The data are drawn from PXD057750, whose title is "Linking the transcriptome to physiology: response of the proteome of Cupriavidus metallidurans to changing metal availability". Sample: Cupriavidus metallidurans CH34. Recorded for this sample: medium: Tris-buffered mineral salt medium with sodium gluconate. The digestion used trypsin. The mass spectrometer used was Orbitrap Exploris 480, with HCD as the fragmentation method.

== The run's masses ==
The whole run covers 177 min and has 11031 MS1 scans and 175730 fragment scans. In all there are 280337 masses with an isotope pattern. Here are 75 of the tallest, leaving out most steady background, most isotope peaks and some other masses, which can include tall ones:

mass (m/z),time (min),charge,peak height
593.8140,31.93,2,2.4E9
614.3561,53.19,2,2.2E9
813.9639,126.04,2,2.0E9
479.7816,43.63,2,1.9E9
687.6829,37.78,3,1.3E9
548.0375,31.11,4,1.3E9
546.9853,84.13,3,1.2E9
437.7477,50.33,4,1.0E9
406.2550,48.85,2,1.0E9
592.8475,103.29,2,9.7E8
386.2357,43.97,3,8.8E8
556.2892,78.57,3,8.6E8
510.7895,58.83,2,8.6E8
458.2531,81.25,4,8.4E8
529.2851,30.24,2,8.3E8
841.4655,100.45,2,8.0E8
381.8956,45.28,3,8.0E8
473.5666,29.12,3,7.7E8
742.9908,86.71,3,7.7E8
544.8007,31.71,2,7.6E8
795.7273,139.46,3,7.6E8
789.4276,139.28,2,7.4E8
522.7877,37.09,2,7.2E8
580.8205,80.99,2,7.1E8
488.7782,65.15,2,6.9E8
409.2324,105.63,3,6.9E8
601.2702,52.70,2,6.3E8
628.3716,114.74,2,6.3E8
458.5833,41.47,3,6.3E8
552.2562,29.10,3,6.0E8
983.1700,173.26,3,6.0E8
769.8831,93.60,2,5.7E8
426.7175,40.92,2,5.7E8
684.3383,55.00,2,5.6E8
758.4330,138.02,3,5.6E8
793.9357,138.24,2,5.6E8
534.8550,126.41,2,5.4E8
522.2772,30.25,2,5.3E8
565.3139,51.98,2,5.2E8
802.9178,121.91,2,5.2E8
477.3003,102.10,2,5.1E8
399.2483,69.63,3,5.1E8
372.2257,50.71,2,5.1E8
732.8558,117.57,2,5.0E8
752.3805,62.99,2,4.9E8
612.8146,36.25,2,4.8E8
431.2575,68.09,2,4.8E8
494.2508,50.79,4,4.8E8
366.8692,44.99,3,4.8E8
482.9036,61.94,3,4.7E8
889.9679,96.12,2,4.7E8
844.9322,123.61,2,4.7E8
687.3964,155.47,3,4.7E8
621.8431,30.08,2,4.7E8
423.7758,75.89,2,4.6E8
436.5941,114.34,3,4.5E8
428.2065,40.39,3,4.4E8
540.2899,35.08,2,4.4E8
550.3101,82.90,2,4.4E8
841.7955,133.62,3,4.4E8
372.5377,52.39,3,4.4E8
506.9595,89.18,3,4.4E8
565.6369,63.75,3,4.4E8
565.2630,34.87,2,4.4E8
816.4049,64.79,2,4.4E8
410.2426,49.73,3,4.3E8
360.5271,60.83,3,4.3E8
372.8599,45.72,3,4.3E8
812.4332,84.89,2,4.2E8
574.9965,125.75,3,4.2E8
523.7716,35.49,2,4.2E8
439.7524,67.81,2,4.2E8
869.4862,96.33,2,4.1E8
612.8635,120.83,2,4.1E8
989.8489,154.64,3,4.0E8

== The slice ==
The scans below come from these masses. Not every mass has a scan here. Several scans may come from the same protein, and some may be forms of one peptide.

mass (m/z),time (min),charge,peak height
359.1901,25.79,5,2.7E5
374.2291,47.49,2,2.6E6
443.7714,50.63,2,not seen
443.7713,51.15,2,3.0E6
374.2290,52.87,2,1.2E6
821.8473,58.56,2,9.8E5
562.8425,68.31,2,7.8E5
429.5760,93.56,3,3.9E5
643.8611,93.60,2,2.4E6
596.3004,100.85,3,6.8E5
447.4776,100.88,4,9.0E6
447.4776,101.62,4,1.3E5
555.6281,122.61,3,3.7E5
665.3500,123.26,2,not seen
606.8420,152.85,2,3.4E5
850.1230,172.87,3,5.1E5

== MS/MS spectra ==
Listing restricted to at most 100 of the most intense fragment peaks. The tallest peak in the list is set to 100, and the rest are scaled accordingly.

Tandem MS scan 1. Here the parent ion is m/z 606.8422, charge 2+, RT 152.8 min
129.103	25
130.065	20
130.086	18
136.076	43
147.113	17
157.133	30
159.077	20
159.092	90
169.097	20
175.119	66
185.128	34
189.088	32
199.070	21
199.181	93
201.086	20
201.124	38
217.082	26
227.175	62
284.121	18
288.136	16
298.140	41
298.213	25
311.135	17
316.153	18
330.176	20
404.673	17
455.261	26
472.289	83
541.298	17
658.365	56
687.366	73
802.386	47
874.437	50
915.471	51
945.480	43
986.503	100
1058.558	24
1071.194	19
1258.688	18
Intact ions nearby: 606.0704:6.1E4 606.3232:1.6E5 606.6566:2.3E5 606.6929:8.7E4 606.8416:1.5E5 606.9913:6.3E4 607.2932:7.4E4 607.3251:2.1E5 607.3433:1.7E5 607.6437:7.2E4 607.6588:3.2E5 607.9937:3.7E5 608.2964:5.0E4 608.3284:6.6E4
What each peak is:
y1 175.12
a2 199.18
b2 227.18
b3 298.21
y9-H2O^2 541.30
y5 687.37
y6 802.39
y7 915.47
y8 986.50
Putative peptide: LLALDFAFFR 95%
Further peaks fit a co-eluting peptide: DTVVFSIIASEWPTVR (3+), giving b2 217.08, y4 472.29, y5 658.37, y7 874.44, y8 945.48, y9 1058.56

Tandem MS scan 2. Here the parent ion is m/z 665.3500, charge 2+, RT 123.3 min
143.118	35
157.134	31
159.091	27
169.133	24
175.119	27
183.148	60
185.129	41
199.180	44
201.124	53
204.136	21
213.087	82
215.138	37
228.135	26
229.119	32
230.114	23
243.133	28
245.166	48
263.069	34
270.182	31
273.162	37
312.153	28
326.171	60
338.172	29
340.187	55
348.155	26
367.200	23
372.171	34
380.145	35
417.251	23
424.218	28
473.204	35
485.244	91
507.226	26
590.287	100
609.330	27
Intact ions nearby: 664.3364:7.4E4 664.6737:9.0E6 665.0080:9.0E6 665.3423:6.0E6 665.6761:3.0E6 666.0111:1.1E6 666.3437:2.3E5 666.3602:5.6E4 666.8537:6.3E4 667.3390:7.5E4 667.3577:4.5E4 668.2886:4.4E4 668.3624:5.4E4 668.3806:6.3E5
What each peak is: none made
Putative peptide: none found

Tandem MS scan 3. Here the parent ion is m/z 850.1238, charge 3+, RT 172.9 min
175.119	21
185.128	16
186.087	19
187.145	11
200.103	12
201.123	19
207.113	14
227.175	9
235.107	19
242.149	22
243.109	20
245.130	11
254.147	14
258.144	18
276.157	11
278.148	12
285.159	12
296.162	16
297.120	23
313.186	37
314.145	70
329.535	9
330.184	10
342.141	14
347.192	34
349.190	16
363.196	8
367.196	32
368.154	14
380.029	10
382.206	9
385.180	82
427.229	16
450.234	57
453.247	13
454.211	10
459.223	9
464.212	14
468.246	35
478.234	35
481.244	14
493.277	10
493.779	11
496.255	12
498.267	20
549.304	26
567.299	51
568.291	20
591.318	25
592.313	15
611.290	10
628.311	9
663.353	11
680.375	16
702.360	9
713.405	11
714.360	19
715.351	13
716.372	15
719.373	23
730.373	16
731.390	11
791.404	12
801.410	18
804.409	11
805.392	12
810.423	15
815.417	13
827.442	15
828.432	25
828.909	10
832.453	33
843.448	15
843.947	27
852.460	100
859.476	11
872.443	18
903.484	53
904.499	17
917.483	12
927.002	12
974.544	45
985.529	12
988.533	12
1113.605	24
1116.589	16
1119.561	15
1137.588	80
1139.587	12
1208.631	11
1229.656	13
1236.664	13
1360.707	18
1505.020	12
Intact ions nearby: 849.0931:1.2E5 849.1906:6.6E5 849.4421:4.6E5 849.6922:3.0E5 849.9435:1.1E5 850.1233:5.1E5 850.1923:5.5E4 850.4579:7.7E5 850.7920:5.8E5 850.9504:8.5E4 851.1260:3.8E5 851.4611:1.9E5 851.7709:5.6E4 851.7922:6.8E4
What each peak is:
AI internal 185.13
b2 186.09
QA internal 200.10
SI internal 201.12
FS-CO internal 207.11
FS internal 235.11
LQ internal 242.15
NQ internal 243.11
LM internal 245.13
y2-H2O 258.14
y2 276.16
y5^2 296.16
b3-NH3 297.12
QAI internal 313.19
b3 314.15
y3 347.19
PPTA internal 367.20
b4-NH3 368.15
b4 385.18
NQAI internal 427.23
PPTAT internal 468.25
y4 478.23
b5-NH3 481.24
b5 498.27
y5 591.32
b6-NH3 628.31
y6-NH3 702.36
b7-H2O 714.36
b7-NH3 715.35
y6 719.37
y7-NH3 815.42
b8-H2O 827.44
b8-NH3 828.43
y7 832.45
y16-H2O^2 843.45
y16-NH3^2 843.95
y16^2 852.46
y8 903.48
y9 974.54
y10 1137.59
y11 1236.66
Putative peptide: ANQAIFSIPPTATVYAALQLMAEK 99%

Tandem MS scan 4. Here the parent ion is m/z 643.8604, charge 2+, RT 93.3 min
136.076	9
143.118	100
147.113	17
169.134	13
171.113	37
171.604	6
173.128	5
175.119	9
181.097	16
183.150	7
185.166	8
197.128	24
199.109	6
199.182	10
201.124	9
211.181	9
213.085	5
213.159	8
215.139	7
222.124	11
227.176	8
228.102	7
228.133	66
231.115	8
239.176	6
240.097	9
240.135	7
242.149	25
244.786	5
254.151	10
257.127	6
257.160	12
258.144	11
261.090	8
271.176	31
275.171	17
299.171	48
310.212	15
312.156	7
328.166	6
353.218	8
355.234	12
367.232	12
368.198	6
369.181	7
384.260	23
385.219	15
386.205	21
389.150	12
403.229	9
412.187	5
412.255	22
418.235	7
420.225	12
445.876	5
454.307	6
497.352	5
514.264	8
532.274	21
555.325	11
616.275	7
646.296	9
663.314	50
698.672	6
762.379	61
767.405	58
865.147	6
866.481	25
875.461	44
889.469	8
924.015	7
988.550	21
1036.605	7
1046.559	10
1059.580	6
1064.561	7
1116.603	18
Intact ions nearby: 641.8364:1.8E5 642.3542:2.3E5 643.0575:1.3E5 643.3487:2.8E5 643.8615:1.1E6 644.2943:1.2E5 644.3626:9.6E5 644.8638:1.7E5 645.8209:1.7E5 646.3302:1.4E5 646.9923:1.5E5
What each peak is:
a2 143.12
y1 147.11
b2 171.11
LV-CO internal 185.17
LL-CO internal 199.18
LV internal 213.16
LL internal 227.18
b3 228.13
VM internal 231.12
IGA internal 242.15
y2-H2O 257.16
y2-NH3 258.14
ME internal 261.09
a4 271.18
y2 275.17
b4 299.17
IGAL internal 355.23
a5 384.26
y3-H2O 385.22
y3-NH3 386.21
MEQ internal 389.15
y3 403.23
b5 412.26
y4-H2O 514.26
y4 532.27
y5 663.31
y6 762.38
b9-H2O 866.48
y7 875.46
y8 988.55
y9 1059.58
y10 1116.60
Putative peptide: GIGALLVMEQQK 99%

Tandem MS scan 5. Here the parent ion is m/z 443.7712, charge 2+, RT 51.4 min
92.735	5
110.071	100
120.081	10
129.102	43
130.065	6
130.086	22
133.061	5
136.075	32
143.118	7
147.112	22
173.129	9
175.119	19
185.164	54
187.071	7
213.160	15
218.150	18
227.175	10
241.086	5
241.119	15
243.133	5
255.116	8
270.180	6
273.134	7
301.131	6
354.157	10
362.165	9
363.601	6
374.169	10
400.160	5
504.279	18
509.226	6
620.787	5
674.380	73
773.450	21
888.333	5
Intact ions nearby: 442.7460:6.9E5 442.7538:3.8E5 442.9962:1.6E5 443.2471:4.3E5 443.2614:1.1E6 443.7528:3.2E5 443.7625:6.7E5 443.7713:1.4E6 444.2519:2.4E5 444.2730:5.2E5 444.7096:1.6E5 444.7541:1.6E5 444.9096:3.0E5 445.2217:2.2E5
What each peak is:
y1 175.12
a2 185.16
b2 213.16
b3 270.18
y3-NH3 374.17
y4 504.28
y6 674.38
y7 773.45
Putative peptide: IVGIISER 85%

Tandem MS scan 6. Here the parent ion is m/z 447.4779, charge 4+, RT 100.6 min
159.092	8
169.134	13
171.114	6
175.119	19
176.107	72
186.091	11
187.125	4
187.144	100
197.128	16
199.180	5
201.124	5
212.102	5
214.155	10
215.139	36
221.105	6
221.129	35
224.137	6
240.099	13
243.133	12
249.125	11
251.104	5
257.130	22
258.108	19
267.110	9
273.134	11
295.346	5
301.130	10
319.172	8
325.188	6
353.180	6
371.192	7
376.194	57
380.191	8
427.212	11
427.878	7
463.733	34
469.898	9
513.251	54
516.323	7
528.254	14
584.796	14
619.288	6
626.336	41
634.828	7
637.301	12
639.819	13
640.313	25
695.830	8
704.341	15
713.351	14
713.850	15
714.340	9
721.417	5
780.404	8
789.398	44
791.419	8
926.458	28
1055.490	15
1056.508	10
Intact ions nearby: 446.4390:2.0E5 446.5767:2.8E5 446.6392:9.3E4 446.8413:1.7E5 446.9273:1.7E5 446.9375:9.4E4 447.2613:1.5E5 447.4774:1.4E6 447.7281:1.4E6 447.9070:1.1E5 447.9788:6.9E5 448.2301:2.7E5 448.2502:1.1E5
What each peak is:
y1 175.12
TI-CO internal 187.14
TI-H2O internal 197.13
TI internal 215.14
a2 221.13
EQ-H2O internal 240.10
IE internal 243.13
b2 249.13
y5^2 257.13
EQ internal 258.11
EH internal 267.11
HY-CO internal 273.13
HY internal 301.13
y3 319.17
IEQ-H2O internal 353.18
IEQ internal 371.19
y4 376.19
LEH internal 380.19
y8^2 463.73
y5 513.25
y9^2 528.25
y10^2 584.80
y6 626.34
y11-H2O^2 639.82
y11-NH3^2 640.31
y12-H2O^2 704.34
y12^2 713.35
y12^2 M+1 713.85
y7 789.40
y8 926.46
Putative peptide: FTIEQLEHYIHGGSR 99%

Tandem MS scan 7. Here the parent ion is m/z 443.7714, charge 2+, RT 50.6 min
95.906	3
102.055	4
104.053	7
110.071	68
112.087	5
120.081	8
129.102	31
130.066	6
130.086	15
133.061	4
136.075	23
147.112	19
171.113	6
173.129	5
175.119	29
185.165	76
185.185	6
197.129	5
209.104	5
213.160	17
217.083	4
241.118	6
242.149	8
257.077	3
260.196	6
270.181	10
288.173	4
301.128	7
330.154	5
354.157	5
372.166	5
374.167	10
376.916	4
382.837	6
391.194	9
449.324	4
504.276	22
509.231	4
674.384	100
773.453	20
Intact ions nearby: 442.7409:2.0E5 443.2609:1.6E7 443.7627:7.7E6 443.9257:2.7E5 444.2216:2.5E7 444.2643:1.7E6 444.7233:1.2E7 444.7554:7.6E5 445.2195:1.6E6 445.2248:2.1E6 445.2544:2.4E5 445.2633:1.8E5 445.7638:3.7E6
Same precursor as scan 5. Shared peaks include that scan's b2, b3, y1, y4, y6 and y7.
What each peak is:
immonium E 102.06
immonium R-NH3 112.09
GI internal 171.11
y1 175.12
a2 185.17
b2 213.16
SE internal 217.08
b3 270.18
y3-NH3 374.17
y3 391.19
y4 504.28
y6 674.38
y7 773.45
Putative peptide: IVGIISER 95%

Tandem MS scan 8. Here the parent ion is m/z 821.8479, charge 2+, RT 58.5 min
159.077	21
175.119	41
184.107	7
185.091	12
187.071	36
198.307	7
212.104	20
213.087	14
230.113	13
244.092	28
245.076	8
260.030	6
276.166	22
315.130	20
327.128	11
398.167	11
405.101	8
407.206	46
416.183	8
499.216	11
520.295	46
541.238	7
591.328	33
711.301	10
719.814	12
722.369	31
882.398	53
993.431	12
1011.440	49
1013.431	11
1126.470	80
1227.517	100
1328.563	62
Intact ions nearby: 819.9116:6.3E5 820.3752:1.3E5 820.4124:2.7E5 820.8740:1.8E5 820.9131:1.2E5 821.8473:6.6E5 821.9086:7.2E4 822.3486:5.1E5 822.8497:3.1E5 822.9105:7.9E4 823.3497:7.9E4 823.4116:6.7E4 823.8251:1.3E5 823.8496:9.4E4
What each peak is:
a2 159.08
y1 175.12
b2 187.07
QT-H2O internal 212.10
QT internal 230.11
DQ internal 244.09
DE internal 245.08
y2 276.17
b3 315.13
b4-H2O 398.17
y3 407.21
b5-H2O 499.22
y4 520.30
y5 591.33
y12-H2O^2 719.81
y6 722.37
y7 882.40
y8-H2O 993.43
y8 1011.44
y9 1126.47
y10 1227.52
y11 1328.56
Putative peptide: ADQTTDEC(cam)MALMTR 99%

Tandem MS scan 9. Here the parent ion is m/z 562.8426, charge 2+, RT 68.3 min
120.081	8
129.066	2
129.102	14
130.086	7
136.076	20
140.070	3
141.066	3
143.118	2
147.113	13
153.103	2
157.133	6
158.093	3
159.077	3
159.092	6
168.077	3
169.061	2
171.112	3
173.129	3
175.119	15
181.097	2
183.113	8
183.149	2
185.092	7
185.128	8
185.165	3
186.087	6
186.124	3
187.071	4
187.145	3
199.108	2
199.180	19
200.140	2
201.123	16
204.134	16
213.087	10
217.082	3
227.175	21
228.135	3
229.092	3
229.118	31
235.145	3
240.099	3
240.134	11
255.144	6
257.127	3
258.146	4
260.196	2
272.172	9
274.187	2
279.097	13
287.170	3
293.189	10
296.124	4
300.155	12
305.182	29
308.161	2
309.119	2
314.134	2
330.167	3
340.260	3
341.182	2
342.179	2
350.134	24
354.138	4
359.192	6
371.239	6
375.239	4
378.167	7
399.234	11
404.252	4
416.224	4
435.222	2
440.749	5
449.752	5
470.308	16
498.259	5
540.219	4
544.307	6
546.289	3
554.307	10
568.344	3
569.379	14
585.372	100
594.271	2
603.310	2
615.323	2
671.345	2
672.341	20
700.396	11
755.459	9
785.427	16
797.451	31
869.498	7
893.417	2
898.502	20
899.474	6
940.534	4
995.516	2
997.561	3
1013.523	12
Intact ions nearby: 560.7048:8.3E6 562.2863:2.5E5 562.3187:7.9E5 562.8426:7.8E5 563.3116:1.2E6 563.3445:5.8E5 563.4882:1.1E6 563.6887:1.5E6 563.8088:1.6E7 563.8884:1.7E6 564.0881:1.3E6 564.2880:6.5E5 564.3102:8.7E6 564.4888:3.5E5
What each peak is:
y1-NH3 158.09
y1 175.12
a2 199.18
b2 227.18
y6^2 308.16
b3 340.26
y4 416.22
y9-H2O^2 440.75
y9^2 449.75
y6 615.32
y7 672.34
y8 785.43
y9 898.50
Putative peptide: ILIIGQAPGSR 99%
Further peaks fit a co-eluting peptide: IDTPDPLTVR (2+), giving b2 229.12, y2 274.19, b3 330.17, y5 585.37, y6 700.40, y7 797.45, y9 1013.52

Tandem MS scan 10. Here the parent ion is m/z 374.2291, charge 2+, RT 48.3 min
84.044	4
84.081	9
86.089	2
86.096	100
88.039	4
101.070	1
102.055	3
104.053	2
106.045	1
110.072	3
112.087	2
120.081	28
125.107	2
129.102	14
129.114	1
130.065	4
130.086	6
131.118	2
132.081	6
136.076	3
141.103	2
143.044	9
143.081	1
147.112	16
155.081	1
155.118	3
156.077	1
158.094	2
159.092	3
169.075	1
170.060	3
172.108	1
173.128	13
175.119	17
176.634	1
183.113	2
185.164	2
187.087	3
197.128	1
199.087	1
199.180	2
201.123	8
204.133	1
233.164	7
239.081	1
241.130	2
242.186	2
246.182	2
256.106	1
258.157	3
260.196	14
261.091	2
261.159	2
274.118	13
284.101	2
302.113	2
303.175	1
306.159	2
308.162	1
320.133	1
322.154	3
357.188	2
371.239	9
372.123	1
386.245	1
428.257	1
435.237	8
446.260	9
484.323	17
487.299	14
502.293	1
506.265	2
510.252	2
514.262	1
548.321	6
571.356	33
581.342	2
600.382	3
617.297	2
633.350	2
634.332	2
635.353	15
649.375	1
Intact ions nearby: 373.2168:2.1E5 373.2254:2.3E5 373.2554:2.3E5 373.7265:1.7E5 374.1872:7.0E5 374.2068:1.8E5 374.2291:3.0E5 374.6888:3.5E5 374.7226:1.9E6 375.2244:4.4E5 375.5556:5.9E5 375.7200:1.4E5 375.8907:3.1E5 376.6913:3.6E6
What each peak is:
immonium L/I 86.10
immonium R-NH3 112.09
immonium F 120.08
immonium R 129.11
y1-NH3 158.09
y1 175.12
a2 233.16
b2 261.16
y5 487.30
y6 600.38
Putative peptide: FIVGVGR 65%

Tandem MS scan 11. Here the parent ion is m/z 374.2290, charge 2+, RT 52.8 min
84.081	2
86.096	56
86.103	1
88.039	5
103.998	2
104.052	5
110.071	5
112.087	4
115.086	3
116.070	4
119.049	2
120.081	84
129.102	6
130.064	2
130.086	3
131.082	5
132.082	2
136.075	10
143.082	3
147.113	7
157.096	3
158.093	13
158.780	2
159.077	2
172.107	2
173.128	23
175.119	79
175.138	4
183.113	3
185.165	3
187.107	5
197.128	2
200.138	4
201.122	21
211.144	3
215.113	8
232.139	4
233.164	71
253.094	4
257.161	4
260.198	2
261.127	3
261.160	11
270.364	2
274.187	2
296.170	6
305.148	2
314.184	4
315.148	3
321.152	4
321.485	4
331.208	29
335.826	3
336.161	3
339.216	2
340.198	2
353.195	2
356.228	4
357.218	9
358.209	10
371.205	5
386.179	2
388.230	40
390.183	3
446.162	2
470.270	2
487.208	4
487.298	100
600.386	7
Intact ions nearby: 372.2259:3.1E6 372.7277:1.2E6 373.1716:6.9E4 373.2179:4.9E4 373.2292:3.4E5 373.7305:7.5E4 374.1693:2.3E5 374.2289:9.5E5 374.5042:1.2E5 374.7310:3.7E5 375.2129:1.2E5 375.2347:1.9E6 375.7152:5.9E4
What each peak is:
immonium L/I 86.10
immonium R-NH3 112.09
immonium F 120.08
VG-CO internal 129.10
VG internal 157.10
y1-NH3 158.09
y1 175.12
y2-NH3 215.11
y2 232.14
a2 233.16
b2 261.16
y3-NH3 314.18
y3 331.21
y4-NH3 371.21
y4 388.23
y5-NH3 470.27
y5 487.30
y6 600.39
Putative peptide: FIVGVGR 99%

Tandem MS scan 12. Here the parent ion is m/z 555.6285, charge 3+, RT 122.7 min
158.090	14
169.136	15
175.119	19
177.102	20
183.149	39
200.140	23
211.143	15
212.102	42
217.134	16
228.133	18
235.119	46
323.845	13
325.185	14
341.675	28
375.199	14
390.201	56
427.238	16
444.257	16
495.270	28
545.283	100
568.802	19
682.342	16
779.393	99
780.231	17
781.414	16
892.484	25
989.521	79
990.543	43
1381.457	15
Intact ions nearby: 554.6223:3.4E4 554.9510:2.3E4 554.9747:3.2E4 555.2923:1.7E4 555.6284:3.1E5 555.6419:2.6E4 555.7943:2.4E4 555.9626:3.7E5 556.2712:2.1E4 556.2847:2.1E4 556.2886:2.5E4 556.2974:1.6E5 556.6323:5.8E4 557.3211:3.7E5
What each peak is:
y1-NH3 158.09
y1 175.12
a2 177.10
PL-CO internal 183.15
NL-CO internal 200.14
PL internal 211.14
PN internal 212.10
NL internal 228.13
PH internal 235.12
PNL internal 325.19
y5^2 341.68
y6^2 390.20
y8^2 495.27
y4 545.28
y9^2 568.80
y5 682.34
y6 779.39
y7 892.48
Putative peptide: FGPNLFPLPHPSWR 99%

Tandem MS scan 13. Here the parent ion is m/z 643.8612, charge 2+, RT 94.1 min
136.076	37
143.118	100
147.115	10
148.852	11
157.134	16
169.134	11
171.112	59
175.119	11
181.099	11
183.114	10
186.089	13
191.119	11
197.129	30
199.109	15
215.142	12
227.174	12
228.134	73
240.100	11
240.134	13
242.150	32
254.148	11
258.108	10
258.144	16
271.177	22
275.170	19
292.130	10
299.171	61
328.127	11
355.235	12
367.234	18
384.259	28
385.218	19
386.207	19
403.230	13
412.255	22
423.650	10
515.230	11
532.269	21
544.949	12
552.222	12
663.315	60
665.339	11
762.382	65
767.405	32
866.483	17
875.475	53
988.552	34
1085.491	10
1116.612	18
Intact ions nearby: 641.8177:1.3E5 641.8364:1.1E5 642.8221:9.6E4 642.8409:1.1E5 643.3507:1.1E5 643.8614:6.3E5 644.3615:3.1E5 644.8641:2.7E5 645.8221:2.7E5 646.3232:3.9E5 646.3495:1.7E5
The same precursor as scan 4. Shared peaks include scan 4's y2, y3, y4, y5, y6, y7, y8 and y10.
What each peak is:
a2 143.12
y1 147.12
b2 171.11
LL internal 227.17
b3 228.13
IGA internal 242.15
EQ internal 258.11
y2-NH3 258.14
a4 271.18
y2 275.17
b4 299.17
IGAL internal 355.24
a5 384.26
y3-H2O 385.22
y3-NH3 386.21
y3 403.23
b5 412.26
y4 532.27
y5 663.32
y6 762.38
b9-H2O 866.48
y7 875.48
y8 988.55
y10 1116.61
Putative peptide: GIGALLVMEQQK 99%

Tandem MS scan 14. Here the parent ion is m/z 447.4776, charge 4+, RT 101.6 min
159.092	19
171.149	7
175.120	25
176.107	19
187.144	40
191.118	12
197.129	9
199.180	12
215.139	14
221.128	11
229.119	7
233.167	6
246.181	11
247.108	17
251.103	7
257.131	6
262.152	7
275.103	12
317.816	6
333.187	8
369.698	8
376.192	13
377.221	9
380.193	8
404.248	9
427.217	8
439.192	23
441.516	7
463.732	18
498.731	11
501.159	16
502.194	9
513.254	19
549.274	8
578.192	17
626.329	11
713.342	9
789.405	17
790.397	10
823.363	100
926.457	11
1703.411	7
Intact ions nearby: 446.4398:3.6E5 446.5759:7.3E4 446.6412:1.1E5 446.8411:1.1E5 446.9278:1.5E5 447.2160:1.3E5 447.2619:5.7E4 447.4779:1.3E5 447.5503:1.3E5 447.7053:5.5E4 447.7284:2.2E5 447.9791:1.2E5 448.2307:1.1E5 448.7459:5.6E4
Same precursor as scan 6. The peaks in common include that scan's y4, y5, y5^2, y6, y7, y8, y8^2 and y12^2.
What each peak is:
y1 175.12
a2 221.13
y5^2 257.13
y2 262.15
y4 376.19
LEH internal 380.19
y8^2 463.73
y5 513.25
y6 626.33
y12^2 713.34
y7 789.41
y8 926.46
Putative peptide: FTIEQLEHYIHGGSR 99%

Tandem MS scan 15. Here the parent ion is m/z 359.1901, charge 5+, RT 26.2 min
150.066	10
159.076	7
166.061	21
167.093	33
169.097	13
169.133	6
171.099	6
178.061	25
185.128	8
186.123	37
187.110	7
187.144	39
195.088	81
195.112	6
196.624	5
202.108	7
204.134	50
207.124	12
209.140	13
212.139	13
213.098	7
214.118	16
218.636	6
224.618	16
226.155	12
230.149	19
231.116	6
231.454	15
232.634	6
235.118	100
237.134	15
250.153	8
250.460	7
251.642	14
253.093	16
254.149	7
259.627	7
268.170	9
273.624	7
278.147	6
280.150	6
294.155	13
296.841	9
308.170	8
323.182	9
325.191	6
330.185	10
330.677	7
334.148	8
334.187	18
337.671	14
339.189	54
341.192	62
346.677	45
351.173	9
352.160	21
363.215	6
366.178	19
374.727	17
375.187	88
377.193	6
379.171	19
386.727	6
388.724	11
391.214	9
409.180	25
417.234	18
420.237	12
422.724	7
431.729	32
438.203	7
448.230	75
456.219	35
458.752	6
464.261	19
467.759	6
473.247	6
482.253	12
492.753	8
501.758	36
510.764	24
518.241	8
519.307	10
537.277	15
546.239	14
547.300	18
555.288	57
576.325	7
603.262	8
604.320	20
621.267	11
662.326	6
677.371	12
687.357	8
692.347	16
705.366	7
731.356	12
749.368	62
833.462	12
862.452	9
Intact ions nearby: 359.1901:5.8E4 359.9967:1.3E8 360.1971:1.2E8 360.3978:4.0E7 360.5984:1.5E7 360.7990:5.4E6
What each peak is: none made
Putative peptide: unidentified

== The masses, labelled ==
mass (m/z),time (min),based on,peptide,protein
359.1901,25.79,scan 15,unknown,-
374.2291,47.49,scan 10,FIVGVGR (uncertain),"Pyridoxamine 5'-phosphate oxidase N-terminal domain-containing protein (Q1LCB4), if the peptide is right"
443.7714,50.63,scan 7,IVGIISER,CBS domain-containing protein (Q1LSH4)
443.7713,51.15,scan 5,IVGIISER,CBS domain-containing protein (Q1LSH4)
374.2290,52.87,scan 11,FIVGVGR,Pyridoxamine 5'-phosphate oxidase N-terminal domain-containing protein (Q1LCB4)
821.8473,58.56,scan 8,ADQTTDEC(cam)MALMTR,CBS domain-containing protein (Q1LSH4)
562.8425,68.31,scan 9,ILIIGQAPGSR,Uracil-DNA glycosylase superfamily (Q1LEK6)
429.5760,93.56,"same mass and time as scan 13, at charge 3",GIGALLVMEQQK,CBS domain-containing protein (Q1LSH4)
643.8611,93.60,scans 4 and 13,GIGALLVMEQQK,CBS domain-containing protein (Q1LSH4)
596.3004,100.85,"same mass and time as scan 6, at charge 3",FTIEQLEHYIHGGSR,CBS domain-containing protein (Q1LSH4)
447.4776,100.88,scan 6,FTIEQLEHYIHGGSR,CBS domain-containing protein (Q1LSH4)
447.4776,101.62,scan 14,FTIEQLEHYIHGGSR,CBS domain-containing protein (Q1LSH4)
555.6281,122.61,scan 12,FGPNLFPLPHPSWR,Uracil-DNA glycosylase superfamily (Q1LEK6)
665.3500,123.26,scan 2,unknown,-
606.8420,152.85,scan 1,LLALDFAFFR,Pyridoxamine 5'-phosphate oxidase N-terminal domain-containing protein (Q1LCB4)
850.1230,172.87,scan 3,ANQAIFSIPPTATVYAALQLMAEK,CBS domain-containing protein (Q1LSH4)

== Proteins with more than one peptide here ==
- Scans 1 and 11: 2 peptides of Pyridoxamine 5'-phosphate oxidase N-terminal domain-containing protein (Rmet_5353, Q1LCB4). These scans cover residues 111-120 and 128-134 of its 217 residues. Scan 10 may belong here too.
- Scans 3, 4, 5, 6, 7, 8, 13 and 14: 5 peptides of CBS domain-containing protein (Rmet_0016, Q1LSH4). These scans cover residues 12-55, 86-99 and 132-146 of its 146 residues.
- Scans 9 and 12: 2 peptides of Uracil-DNA glycosylase superfamily (Rmet_4558, Q1LEK6). These scans cover residues 46-56 and 161-174 of its 201 residues.